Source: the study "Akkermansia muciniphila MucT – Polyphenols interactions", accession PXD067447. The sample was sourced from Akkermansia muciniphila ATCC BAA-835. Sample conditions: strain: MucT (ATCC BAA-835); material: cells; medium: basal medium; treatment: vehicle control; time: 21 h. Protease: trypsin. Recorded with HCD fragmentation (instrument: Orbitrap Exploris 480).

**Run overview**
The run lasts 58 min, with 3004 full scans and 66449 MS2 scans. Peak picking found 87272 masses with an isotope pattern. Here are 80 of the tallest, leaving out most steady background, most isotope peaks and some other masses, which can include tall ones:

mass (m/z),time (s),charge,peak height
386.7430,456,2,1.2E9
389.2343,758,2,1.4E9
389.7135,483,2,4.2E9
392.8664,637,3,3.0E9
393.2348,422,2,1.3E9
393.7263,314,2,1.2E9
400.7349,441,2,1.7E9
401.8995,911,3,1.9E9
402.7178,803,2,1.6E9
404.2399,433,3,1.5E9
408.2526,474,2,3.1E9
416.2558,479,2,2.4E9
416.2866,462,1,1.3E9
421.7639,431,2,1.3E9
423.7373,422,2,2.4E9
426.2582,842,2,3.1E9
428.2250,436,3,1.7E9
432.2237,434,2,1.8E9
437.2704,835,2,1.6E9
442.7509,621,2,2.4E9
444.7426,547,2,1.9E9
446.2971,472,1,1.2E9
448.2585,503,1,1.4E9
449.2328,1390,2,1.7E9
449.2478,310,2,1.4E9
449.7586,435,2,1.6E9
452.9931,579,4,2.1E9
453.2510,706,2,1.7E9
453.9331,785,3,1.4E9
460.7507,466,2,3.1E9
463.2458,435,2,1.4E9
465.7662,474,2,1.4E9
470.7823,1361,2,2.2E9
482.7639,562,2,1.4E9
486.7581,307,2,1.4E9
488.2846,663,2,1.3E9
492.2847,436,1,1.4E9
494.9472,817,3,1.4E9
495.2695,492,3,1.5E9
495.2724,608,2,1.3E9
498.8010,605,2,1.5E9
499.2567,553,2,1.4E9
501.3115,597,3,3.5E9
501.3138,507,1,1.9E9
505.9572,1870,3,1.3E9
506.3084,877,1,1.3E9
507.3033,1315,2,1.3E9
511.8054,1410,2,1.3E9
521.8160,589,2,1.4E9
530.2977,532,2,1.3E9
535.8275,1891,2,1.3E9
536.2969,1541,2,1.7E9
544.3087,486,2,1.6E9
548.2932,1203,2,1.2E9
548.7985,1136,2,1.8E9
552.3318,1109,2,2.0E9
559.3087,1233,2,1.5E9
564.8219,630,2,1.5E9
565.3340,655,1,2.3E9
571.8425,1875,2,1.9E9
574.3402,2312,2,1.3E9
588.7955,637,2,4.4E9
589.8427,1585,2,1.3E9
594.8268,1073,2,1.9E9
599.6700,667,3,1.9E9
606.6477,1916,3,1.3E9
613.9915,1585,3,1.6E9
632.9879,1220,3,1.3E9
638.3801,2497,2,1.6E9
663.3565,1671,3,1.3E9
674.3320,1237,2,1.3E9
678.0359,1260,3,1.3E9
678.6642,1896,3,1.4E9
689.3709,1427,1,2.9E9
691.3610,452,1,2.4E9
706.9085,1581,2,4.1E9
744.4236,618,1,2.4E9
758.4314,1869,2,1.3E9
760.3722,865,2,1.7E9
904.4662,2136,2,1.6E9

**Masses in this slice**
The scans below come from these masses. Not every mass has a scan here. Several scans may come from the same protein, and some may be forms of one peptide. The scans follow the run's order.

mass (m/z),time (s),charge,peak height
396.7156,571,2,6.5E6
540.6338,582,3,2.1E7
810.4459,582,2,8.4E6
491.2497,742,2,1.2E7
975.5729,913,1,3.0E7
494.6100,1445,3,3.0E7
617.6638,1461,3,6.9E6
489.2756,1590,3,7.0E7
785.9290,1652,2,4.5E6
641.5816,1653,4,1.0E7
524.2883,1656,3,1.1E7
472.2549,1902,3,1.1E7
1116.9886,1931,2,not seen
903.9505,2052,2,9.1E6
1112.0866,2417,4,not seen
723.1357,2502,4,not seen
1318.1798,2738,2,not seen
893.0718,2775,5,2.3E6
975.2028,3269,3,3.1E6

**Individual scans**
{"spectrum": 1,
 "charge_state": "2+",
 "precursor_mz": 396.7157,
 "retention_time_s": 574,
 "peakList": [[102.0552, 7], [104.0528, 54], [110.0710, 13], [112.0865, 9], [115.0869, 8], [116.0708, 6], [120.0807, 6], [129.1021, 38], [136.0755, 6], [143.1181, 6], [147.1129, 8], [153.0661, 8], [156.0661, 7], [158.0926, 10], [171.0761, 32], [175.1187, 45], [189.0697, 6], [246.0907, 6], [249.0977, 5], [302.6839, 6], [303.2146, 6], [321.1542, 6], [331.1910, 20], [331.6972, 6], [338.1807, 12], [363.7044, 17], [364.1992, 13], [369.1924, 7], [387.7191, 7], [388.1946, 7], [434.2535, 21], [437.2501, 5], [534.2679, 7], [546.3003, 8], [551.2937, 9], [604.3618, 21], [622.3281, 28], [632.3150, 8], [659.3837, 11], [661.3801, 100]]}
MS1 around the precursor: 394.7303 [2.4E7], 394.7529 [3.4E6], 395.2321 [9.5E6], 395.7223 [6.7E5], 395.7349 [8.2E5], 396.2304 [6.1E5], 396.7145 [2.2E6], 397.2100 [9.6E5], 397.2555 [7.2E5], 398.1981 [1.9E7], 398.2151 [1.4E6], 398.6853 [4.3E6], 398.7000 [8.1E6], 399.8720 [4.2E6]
Call: MGGIMKR
Probability: 0.99
Assignments:
- y6, 661.3801
- immonium M, 104.0528
- y1, 175.1187
- y5, 604.3618
- y3, 434.2535
- y6(2+), 331.1910
- y1-NH3, 158.0926
- immonium R-NH3, 112.0865
- b2, 189.0697
- y2, 303.2146
- b3, 246.0907
- y5(2+), 302.6839

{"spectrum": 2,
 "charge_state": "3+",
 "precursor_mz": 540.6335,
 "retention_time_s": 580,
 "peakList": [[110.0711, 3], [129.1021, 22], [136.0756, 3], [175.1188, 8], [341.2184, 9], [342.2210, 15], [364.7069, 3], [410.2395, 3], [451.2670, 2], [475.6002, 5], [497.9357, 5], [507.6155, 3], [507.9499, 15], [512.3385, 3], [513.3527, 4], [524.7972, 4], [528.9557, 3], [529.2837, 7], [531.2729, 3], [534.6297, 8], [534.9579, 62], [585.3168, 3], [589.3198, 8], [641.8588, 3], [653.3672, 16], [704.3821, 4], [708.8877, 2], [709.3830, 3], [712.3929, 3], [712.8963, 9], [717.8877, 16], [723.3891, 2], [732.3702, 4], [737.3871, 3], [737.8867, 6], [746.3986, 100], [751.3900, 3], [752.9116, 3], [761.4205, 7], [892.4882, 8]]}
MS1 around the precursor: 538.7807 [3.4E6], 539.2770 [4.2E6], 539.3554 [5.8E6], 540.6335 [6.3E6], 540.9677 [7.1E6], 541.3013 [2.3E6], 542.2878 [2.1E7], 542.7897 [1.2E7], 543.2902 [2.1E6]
Call: KGEKERPSSAVLYR
Probability: 0.99
Assignments:
- y13(2+), 746.3986
- p-NH3(3+), 534.9579
- y11(2+), 653.3672
- y12(2+), 717.8877
- p-H2O(3+), 534.6297
- y8, 892.4882
- y1, 175.1188
- y10(2+), 589.3198
- y13-NH3(2+), 737.8867
- y13(3+), 497.9357
- y9(2+), 524.7972
- b12(2+), 641.8588
- b11(2+), 585.3168
- y12-H2O(2+) M+1, 709.3830
- y13-H2O(2+), 737.3871
- immonium Y, 136.0756
- b6(2+), 364.7069
- y3, 451.2670
- b13(2+), 723.3891
- y12-H2O(2+), 708.8877

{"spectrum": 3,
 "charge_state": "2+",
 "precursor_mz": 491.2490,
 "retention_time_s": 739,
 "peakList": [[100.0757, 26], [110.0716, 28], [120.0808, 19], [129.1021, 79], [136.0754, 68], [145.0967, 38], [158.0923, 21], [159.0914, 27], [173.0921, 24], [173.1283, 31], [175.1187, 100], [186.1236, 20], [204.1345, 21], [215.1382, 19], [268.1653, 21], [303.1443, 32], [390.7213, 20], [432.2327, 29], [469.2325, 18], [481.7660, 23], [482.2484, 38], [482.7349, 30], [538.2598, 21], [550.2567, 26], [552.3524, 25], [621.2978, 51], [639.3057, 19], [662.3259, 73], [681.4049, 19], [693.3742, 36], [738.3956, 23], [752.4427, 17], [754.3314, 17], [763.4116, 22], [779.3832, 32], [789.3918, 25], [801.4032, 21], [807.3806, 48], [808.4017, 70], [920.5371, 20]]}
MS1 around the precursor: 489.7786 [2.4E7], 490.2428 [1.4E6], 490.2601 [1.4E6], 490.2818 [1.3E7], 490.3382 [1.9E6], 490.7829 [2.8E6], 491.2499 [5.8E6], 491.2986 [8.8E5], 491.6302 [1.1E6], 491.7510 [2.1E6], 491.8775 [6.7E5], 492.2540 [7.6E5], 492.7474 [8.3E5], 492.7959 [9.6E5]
Call: YRTEAWR
Probability: 0.98
Assignments:
- y1, 175.1187
- y5, 662.3259
- immonium Y, 136.0754
- b5, 621.2978
- b6, 807.3806
- p-H2O(2+), 482.2484
- a6, 779.3832
- b2-NH3, 303.1443
- p-NH3(2+), 482.7349
- y3, 432.2327
- immonium W, 159.0914
- b4, 550.2567
- y1-NH3, 158.0923
- y6-NH3, 801.4032

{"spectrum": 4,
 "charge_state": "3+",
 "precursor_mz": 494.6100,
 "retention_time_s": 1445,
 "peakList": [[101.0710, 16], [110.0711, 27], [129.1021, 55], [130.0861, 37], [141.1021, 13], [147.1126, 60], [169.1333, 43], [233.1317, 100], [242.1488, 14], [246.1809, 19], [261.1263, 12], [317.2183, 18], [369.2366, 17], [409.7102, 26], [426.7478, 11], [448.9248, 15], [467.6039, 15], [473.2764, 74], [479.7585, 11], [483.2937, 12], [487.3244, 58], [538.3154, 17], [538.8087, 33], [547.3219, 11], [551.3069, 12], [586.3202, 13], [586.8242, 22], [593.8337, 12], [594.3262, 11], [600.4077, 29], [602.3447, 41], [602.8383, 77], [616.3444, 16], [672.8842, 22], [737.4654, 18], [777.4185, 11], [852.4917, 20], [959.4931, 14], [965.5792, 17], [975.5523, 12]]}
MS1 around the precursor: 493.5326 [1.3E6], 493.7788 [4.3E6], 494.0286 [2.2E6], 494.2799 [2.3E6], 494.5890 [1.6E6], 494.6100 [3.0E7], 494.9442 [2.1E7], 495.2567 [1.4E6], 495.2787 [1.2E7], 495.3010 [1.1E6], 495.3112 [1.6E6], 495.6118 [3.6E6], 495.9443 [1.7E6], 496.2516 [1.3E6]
Call: M[Oxidation]IQQIDHIGIAVK
Probability: 0.99
Assignments:
- a2, 233.1317
- y11-NH3(2+), 602.8383
- p-CH4SO(3+), 473.2764
- y1, 147.1126
- y5, 487.3244
- y1-H2O, 129.1021
- y11-H2O(2+), 602.3447
- y1-NH3, 130.0861
- y10-NH3(2+), 538.8087
- y6, 600.4077
- immonium H, 110.0711
- y8, 852.4917
- y2, 246.1809
- y7, 737.4654
- y3, 317.2183
- y7(2+), 369.2366
- y9, 965.5792
- y10-H2O(2+), 538.3154
- immonium Q, 101.0710
- internal IQ, 242.1488
- b2, 261.1263
- y9(2+), 483.2937
- y10(2+), 547.3219
- y8(2+), 426.7478

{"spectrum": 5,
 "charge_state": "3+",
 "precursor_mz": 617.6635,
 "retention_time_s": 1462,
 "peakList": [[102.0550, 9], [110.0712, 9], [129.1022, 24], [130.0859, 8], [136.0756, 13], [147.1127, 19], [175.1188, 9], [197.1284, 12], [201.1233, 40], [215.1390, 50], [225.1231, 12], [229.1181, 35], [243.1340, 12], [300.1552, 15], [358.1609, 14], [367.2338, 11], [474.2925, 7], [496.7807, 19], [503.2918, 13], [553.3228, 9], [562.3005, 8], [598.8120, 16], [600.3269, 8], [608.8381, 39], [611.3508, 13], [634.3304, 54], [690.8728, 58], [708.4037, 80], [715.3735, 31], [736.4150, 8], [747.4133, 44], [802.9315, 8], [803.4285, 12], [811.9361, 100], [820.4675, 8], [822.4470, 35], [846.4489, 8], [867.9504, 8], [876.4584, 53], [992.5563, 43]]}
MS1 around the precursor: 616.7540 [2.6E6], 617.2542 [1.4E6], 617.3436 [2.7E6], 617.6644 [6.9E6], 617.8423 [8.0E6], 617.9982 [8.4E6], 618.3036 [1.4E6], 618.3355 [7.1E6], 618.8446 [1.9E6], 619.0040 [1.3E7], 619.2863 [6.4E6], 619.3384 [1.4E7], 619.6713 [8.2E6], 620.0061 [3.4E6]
Call: VEELLASKYRTEAWR
Probability: 0.99
Assignments:
- y13(2+), 811.9361
- y11(2+), 690.8728
- y10(2+), 634.3304
- y14(2+), 876.4584
- y12(2+), 747.4133
- a2, 201.1233
- b2, 229.1181
- y9(2+), 598.8120
- b3, 358.1609
- immonium Y, 136.0756
- y13-NH3(2+), 803.4285
- y1, 175.1188
- immonium E, 102.0550
- y14-NH3(2+), 867.9504
- y13-H2O(2+), 802.9315
Further peaks fit a co-eluting peptide: ELGLNPHDIVK, 2+, precursor 617.84. Ions: y1 147.1127, b2 243.1340, b3 300.1552, y4 474.2925, y5 611.3508, y6 708.4037, y7 822.4470, y9 992.5563

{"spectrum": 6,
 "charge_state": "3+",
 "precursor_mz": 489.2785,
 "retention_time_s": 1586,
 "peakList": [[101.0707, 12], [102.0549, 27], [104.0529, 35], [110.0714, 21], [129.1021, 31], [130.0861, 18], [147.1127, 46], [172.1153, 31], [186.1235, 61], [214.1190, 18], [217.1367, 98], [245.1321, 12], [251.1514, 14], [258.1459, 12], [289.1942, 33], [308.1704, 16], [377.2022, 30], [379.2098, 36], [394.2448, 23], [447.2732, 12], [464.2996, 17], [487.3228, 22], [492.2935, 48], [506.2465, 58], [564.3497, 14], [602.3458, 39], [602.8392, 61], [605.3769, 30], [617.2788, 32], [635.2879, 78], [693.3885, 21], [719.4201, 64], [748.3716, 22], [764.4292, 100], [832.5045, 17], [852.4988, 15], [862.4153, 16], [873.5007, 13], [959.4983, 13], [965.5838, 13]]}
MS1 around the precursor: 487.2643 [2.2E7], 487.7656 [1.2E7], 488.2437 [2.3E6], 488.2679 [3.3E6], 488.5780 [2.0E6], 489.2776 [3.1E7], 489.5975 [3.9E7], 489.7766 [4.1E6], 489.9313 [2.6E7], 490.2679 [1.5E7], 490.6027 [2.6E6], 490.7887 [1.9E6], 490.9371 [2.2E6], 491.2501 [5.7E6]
Relative to scan 4, the neutral mass is about 15.99 Da lighter. Recurring here: scan 4's y1, y5, y8 and y9. Shifted by that mass: scan 4's b2 to 245.1321.
Call: MIQQIDHIGIAVK
Probability: 0.90
Assignments:
- a2, 217.1367
- y11-NH3(2+), 602.8392
- y1, 147.1127
- y11-H2O(2+), 602.3458
- immonium M, 104.0529
- y1-H2O, 129.1021
- y5, 487.3228
- immonium H, 110.0714
- y1-NH3, 130.0861
- internal HIG, 308.1704
- y8, 852.4988
- y9, 965.5838
- immonium Q, 101.0707
- b2, 245.1321
Further peaks fit a co-eluting peptide: AGIHIINLEETEK, 3+, precursor 489.60. Ions: y3 377.2022, b4 379.2098, b5 492.2935, y4 506.2465, b6 605.3769, y5 635.2879, b7 719.4201, y6 748.3716, b8 832.5045, y7 862.4153

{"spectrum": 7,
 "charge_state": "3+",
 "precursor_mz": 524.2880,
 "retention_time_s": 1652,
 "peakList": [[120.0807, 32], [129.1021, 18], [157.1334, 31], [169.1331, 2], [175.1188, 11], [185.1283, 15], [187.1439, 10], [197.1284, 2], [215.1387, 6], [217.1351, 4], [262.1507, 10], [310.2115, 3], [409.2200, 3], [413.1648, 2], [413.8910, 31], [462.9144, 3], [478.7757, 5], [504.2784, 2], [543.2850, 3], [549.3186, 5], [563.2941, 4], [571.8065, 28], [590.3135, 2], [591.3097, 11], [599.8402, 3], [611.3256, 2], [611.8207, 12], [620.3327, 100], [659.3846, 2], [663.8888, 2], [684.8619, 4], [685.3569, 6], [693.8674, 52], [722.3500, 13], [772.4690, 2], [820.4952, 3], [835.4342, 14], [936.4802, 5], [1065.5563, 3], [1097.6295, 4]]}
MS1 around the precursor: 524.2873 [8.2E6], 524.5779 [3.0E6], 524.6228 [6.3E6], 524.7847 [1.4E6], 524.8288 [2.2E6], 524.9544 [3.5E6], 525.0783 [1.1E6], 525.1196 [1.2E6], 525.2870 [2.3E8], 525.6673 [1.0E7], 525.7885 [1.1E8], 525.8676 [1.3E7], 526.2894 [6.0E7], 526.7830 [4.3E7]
Call: AIFPGEELHFVRR
Probability: 0.90
Assignments:
- y10(2+), 620.3327
- y11(2+), 693.8674
- immonium F, 120.0807
- a2, 157.1334
- y10(3+), 413.8910
- y9(2+), 571.8065
- b2, 185.1283
- b11-H2O(2+), 611.8207
- y1, 175.1188
- y11-NH3(2+), 685.3569
- y7(2+), 478.7757
- y11-H2O(2+), 684.8619
- y9-NH3(2+), 563.2941
- y11(3+), 462.9144
- y10-H2O(2+), 611.3256
- internal PGEE, 413.1648
Further peaks fit a co-eluting peptide: LTLMSESLR, 2+, precursor 525.29. Ions: b2 215.1387, y4 504.2784, y5 591.3097, y6 722.3500, y7 835.4342, y8 936.4802

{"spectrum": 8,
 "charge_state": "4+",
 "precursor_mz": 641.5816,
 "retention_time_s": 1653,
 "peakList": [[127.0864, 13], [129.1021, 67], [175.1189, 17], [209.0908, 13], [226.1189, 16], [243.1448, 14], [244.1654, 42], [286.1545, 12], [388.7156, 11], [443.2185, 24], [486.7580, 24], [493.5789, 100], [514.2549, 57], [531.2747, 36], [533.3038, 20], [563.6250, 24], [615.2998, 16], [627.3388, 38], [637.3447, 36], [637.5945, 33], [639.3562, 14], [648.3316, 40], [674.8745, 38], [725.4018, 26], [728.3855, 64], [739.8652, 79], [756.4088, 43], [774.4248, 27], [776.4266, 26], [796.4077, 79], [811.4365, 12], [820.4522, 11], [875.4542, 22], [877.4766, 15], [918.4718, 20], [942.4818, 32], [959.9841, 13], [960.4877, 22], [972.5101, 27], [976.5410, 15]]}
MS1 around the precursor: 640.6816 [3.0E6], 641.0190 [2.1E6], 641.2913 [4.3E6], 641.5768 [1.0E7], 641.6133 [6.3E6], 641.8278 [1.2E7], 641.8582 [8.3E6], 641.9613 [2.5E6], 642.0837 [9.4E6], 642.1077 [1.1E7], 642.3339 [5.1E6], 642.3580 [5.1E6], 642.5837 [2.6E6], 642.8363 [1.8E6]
Call: RWTGGGIVDHRQDIPFTLAMHR
Probability: 0.99
Assignments:
- b13(3+), 493.5789
- b13(2+), 739.8652
- b14(2+), 796.4077
- b7, 728.3855
- y4, 514.2549
- y5, 627.3388
- b14(3+), 531.2747
- b9, 942.4818
- y8, 972.5101
- y3, 443.2185
- b15(3+), 563.6250
- y8(2+), 486.7580
- y7, 875.4542
- b17-NH3(2+), 960.4877
- b16(2+), 918.4718
- y1, 175.1189
- b6, 615.2998
- b17-H2O(2+), 959.9841
Further peaks fit a co-eluting peptide: NKFHALVNKYASTLSIKDSLSAR, 4+, precursor 641.61. Ions: b2 243.1448, y5 533.3038, y6 648.3316, y7 776.4266, y9 976.5410

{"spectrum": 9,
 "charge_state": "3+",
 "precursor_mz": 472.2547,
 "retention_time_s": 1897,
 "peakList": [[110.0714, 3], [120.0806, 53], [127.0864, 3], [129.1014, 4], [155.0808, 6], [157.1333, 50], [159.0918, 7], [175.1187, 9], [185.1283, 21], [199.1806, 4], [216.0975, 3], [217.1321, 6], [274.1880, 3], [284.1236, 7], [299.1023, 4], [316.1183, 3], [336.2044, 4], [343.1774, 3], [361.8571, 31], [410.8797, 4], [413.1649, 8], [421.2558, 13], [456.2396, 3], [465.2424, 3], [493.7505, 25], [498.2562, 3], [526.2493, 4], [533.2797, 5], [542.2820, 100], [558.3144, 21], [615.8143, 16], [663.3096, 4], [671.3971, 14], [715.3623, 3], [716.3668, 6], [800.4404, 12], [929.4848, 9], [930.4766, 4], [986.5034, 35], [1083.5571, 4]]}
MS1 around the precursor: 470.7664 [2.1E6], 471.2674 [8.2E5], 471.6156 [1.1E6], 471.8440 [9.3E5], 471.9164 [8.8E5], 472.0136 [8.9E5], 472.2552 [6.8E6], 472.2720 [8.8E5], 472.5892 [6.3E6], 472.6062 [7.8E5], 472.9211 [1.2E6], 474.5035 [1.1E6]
Against scan 7, the neutral mass is about 156.10 Da lighter. Shared peaks include that scan's b2 and y1. Moved by the same mass, divided by the ion's charge: that scan's y9(2+) to 493.7505 (y8(2+) here), y10(2+) to 542.2820 (y9(2+) here), y10(3+) to 361.8571 (y9(3+) here), y11(2+) to 615.8143 (y10(2+) here), y11(3+) to 410.8797 (y10(3+) here).
Call: AIFPGEELHFVR
Probability: 0.99
Assignments:
- y9(2+), 542.2820
- immonium F, 120.0806
- a2, 157.1333
- y8, 986.5034
- y9(3+), 361.8571
- y8(2+), 493.7505
- b2, 185.1283
- y4, 558.3144
- y10(2+), 615.8143
- y5, 671.3971
- y3, 421.2558
- y6, 800.4404
- y1, 175.1187
- y7, 929.4848
- internal PGEE, 413.1649
- internal PGE, 284.1236
- internal PG, 155.0808
- y9-H2O(2+), 533.2797
- y9, 1083.5571
- y5(2+), 336.2044
- y10(3+), 410.8797
- internal PGEELH, 663.3096
- internal PGEEL, 526.2493
- y2, 274.1880
- internal PG-CO, 127.0864
- y7(2+), 465.2424
- immonium H, 110.0714
- y7-H2O(2+), 456.2396

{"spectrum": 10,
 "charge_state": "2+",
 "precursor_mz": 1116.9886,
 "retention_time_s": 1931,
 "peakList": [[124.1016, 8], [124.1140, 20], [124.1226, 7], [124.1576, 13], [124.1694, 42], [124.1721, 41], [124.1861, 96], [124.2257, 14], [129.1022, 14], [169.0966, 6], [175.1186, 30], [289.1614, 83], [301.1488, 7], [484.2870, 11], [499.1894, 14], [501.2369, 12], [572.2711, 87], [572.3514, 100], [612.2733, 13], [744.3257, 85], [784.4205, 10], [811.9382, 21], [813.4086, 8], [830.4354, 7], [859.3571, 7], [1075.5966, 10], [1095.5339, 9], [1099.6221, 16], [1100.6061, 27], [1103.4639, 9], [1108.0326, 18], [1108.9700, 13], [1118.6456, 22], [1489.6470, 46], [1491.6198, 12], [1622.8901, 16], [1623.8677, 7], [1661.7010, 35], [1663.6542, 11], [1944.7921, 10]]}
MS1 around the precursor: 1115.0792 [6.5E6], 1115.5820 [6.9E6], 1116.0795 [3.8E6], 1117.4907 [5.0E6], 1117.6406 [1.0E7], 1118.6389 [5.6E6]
Call: VLRDCDVE[Dehydrated]CVM[Oxidation]LDGDAPDGGR
Probability: 0.15
Alternatives: VLRDCD[Dehydrated]VECVM[Oxidation]LDGDAPDGGR, 0.15
Too few site-determining ions to place the modification firmly.
Assignments (best match):
- y6, 572.2711
- y8, 744.3257
- y3, 289.1614
- b13, 1489.6470
- b15, 1661.7010
- y1, 175.1186
- y5, 501.2369
- b4, 484.2870
- b18, 1944.7921
- y9, 859.3571
- internal AP, 169.0966

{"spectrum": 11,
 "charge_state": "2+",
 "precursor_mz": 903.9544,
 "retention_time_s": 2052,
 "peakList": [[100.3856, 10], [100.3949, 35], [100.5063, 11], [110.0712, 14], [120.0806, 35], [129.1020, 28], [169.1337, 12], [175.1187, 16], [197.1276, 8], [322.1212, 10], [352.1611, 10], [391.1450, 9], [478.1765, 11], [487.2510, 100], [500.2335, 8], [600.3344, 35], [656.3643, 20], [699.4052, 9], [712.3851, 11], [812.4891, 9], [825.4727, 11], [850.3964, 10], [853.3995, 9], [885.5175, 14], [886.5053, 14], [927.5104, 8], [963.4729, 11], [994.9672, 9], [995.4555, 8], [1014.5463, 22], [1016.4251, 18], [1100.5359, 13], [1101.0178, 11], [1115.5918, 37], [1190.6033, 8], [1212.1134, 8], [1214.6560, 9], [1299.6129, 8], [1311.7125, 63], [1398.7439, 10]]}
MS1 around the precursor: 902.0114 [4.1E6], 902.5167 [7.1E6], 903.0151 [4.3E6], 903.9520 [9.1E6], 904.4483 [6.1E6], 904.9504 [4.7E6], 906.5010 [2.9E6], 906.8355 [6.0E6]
Call: ACFSSPVTSDLVLPGGEK
Probability: 0.99
Assignments:
- y5, 487.2510
- y13, 1311.7125
- y11, 1115.5918
- immonium F, 120.0806
- y6, 600.3344
- y1-H2O, 129.1020
- y10, 1014.5463
- y13(2+), 656.3643
- internal PV-CO, 169.1337
- b5-H2O, 478.1765
- y14, 1398.7439
- b3, 322.1212
- b4-H2O, 391.1450
- y7, 699.4052
- y8, 812.4891
- y12, 1214.6560
- y9, 927.5104
- internal PVTSD, 500.2335
- internal PV, 197.1276

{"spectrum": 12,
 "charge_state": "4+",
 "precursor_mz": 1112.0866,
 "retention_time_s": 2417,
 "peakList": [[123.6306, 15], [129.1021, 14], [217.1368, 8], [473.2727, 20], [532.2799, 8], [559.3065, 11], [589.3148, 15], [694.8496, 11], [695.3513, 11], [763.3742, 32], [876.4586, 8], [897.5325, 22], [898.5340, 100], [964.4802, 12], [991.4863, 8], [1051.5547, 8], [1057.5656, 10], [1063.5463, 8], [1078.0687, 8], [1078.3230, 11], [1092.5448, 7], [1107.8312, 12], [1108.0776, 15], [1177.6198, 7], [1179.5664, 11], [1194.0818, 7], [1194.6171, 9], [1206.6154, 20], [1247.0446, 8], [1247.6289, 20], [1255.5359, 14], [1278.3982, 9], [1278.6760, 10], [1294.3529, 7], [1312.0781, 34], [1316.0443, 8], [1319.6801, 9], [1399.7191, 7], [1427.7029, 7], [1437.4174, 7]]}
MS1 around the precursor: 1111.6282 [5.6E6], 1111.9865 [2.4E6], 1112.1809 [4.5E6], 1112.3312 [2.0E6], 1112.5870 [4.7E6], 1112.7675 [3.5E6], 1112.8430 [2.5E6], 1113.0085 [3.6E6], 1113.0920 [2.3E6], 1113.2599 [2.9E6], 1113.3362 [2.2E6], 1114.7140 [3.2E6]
Call: MIQQIDHIGIAVKSLDATVPYYRDALGLGEPHIEEVPTQK
Probability: 0.60
Assignments:
- y22-NH3(2+), 1247.6289
- y21(2+), 1206.6154
- y4, 473.2727
- y10(2+), 589.3148
- p-NH3(4+) M+1, 1108.0776
- y1-H2O, 129.1021
- p-NH3(4+), 1107.8312
- b20-NH3(2+), 1057.5656
- a2, 217.1368
- y9-NH3(2+), 532.2799
- y9-NH3, 1063.5463
- y10, 1177.6198

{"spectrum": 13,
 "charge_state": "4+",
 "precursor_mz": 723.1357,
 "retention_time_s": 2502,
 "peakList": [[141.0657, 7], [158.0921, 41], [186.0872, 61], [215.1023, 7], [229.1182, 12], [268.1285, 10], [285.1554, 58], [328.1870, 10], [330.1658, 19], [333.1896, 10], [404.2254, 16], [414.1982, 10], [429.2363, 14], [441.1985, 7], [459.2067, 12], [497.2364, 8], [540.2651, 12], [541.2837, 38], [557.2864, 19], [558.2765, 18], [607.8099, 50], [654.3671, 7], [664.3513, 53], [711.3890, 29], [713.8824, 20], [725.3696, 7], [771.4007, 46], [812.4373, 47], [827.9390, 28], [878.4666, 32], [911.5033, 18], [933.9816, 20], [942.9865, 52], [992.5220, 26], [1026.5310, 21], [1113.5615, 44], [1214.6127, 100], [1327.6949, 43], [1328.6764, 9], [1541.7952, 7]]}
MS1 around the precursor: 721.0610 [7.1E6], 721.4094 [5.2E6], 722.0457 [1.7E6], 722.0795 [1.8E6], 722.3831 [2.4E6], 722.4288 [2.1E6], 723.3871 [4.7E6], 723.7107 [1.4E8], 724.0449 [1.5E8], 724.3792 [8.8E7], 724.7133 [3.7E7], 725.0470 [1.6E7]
Call: VRGGVLHQGSIQNCLLPSGWDELLAAR
Probability: 0.60
Assignments:
- y11, 1214.6127
- y12(2+), 664.3513
- y11(2+), 607.8099
- y12, 1327.6949
- y1-NH3, 158.0921
- b17-NH3(2+), 878.4666
- y6-NH3(2+), 328.1870
- b14(2+), 725.3696
Further peaks fit a co-eluting peptide: NAVETLDVITSDVTGIHATGR, 3+, precursor 723.71. Ions: b2 186.0872, b3 285.1554, y3 333.1896, y4 404.2254, b4 414.1982, y5 541.2837, y6 654.3671, y7 711.3890, y8 812.4373, y9 911.5033, y10 1026.5310, y11 1113.5615, y15 1541.7952

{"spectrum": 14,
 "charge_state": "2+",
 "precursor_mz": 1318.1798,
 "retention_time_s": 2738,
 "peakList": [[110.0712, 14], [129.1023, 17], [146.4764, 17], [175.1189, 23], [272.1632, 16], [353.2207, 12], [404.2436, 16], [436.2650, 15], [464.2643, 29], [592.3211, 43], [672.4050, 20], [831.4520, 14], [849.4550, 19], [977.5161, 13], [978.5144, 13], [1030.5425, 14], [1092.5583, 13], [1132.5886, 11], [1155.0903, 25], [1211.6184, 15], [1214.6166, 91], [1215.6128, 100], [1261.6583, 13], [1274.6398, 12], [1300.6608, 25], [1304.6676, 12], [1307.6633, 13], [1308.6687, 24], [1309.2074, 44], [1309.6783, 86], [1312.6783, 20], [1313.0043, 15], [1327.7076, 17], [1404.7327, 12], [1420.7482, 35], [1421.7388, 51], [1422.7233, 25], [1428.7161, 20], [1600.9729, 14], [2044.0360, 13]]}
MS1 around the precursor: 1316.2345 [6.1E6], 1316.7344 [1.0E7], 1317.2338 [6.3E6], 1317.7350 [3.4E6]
Call: GGVLHQGSIQNCLLPSGWDELLAAR at M+1
Probability: 0.60
Alternatives: GGVLHQGSIQN[Deamidated]CLLPSGWDELLAAR, 0.25
Either deamidation, or the instrument picked a heavier isotope.
Assignments (best match):
- y11 M+1, 1215.6128
- y11, 1214.6166
- y12-H2O, 1309.6783
- b6, 592.3211
- b14, 1420.7482
- b5, 464.2643
- p-H2O(2+), 1308.6687
- y1, 175.1189
- y6, 672.4050
- b9, 849.4550
- y12, 1327.7076
- a5, 436.2650
- b9-H2O, 831.4520
- immonium H, 110.0712
- y9, 1030.5425
- b10 M+1, 978.5144
- b10, 977.5161
- b13, 1307.6633

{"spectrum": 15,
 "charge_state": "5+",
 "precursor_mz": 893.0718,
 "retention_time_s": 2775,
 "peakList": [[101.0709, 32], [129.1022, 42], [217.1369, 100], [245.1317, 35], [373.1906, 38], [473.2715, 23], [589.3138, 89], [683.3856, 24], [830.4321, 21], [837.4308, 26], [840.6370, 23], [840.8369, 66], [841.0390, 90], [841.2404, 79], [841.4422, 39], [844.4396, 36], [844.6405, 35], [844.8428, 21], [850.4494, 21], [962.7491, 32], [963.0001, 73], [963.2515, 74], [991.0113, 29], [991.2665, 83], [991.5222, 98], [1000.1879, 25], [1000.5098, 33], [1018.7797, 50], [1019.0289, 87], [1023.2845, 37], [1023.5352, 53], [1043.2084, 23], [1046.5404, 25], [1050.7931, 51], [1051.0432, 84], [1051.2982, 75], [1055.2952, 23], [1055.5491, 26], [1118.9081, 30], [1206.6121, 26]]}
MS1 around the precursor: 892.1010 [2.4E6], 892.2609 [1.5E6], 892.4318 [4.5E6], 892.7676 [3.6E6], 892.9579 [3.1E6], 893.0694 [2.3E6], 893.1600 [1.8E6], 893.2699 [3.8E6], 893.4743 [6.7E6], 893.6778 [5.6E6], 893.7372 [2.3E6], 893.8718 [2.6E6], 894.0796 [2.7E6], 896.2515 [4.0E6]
Call: MIQQIDH[Oxidation]IGIAVKSLDATVPYYRDALGLGEPHIEEVPTQK
Probability: 0.30
Alternatives: M[Oxidation]IQQIDHIGIAVKSLDATVPYYRDALGLGEPHIEEVPTQK, 0.25
Too few site-determining ions to place the modification firmly.
Assignments (best match):
- a2, 217.1369
- y10(2+), 589.3138
- y1-H2O, 129.1022
- b3, 373.1906
- b2, 245.1317
- immonium Q, 101.0709
- y21(2+), 1206.6121
- y4, 473.2715
- y16-H2O(2+), 850.4494
- y7, 830.4321

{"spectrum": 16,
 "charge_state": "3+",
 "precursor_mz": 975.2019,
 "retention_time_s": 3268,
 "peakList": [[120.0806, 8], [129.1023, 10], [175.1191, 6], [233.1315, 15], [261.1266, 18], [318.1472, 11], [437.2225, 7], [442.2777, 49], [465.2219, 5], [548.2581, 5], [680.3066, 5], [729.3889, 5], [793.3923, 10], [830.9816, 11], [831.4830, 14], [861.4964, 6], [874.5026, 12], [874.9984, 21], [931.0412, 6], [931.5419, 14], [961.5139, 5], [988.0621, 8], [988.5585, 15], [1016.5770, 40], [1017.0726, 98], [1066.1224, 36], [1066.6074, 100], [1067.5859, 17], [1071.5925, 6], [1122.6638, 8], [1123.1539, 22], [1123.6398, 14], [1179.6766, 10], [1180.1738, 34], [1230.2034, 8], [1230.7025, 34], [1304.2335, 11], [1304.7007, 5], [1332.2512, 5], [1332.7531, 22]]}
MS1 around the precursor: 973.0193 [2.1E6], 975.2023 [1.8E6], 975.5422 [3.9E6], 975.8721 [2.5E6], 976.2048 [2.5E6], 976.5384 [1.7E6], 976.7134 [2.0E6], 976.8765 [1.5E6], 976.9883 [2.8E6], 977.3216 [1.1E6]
Call: M[Oxidation]LGFTNIVGNLSPLPELVLWRDPVAR
Probability: 0.99
Assignments:
- y4, 442.2777
- y18(2+), 1016.5770
- y19(2+), 1066.1224
- y15(2+) M+1, 874.9984
- b2, 261.1266
- y17(2+) M+1, 988.5585
- a2, 233.1315
- y14(2+) M+1, 831.4830
- y15(2+), 874.5026
- y14(2+), 830.9816
- b3, 318.1472
- y21(2+), 1179.6766
- b7, 793.3923
- y17(2+), 988.0621
- y20(2+), 1122.6638
- immonium F, 120.0806
- y22(2+), 1230.2034
- a4, 437.2225
- y16(2+), 931.0412
- y1, 175.1191
- b4, 465.2219
- b5-H2O, 548.2581
- b6, 680.3066
- y24(2+), 1332.2512

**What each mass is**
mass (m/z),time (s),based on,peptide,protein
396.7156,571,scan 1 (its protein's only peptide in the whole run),MGGIMKR,"Proton-translocating NADH-quinone oxidoreductase, chain L (B2ULN9) (rests on one peptide)"
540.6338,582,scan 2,KGEKERPSSAVLYR,Lipoate-protein ligase A-like protein (B2ULG0)
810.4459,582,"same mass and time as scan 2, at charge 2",KGEKERPSSAVLYR,Lipoate-protein ligase A-like protein (B2ULG0)
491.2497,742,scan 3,YRTEAWR,Lipoate-protein ligase A-like protein (B2ULG0)
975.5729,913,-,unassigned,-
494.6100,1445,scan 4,M[Oxidation]IQQIDHIGIAVK,Methylmalonyl-CoA epimerase (B2UM95)
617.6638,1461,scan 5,VEELLASKYRTEAWR,Lipoate-protein ligase A-like protein (B2ULG0)
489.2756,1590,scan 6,MIQQIDHIGIAVK,Methylmalonyl-CoA epimerase (B2UM95)
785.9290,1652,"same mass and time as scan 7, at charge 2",AIFPGEELHFVRR,Lipoate-protein ligase A-like protein (B2ULG0)
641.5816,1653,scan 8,RWTGGGIVDHRQDIPFTLAMHR,Lipoate-protein ligase A-like protein (B2ULG0)
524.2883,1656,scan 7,AIFPGEELHFVRR,Lipoate-protein ligase A-like protein (B2ULG0)
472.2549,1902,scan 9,AIFPGEELHFVR,Lipoate-protein ligase A-like protein (B2ULG0)
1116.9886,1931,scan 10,VLRDCDVE[Dehydrated]CVM[Oxidation]LDGDAPDGGR (only a guess),"Lipoate-protein ligase A-like protein (B2ULG0), if the peptide is right"
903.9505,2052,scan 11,ACFSSPVTSDLVLPGGEK,Lipoate-protein ligase A-like protein (B2ULG0)
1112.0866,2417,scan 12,MIQQIDHIGIAVKSLDATVPYYRDALGLGEPHIEEVPTQK (uncertain),"Methylmalonyl-CoA epimerase (B2UM95), if the peptide is right"
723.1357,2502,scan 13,VRGGVLHQGSIQNCLLPSGWDELLAAR (uncertain),"Lipoate-protein ligase A-like protein (B2ULG0), if the peptide is right"
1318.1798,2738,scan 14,GGVLHQGSIQNCLLPSGWDELLAAR at M+1 (uncertain),Lipoate-protein ligase A-like protein (B2ULG0)
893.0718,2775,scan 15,MIQQIDH[Oxidation]IGIAVKSLDATVPYYRDALGLGEPHIEEVPTQK (only a guess),"Methylmalonyl-CoA epimerase (B2UM95), if the peptide is right"
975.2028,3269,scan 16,M[Oxidation]LGFTNIVGNLSPLPELVLWRDPVAR,Lipoate-protein ligase A-like protein (B2ULG0)

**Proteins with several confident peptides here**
- Scans 2, 3, 5, 7, 8, 9, 11, 14 and 16: 9 peptides of Lipoate-protein ligase A-like protein (Amuc_1526, B2ULG0). These scans cover residues 1-26, 70-117, 147-164, 175-199 and 220-234 of its 246 residues. Scans 10 and 13 may belong here too.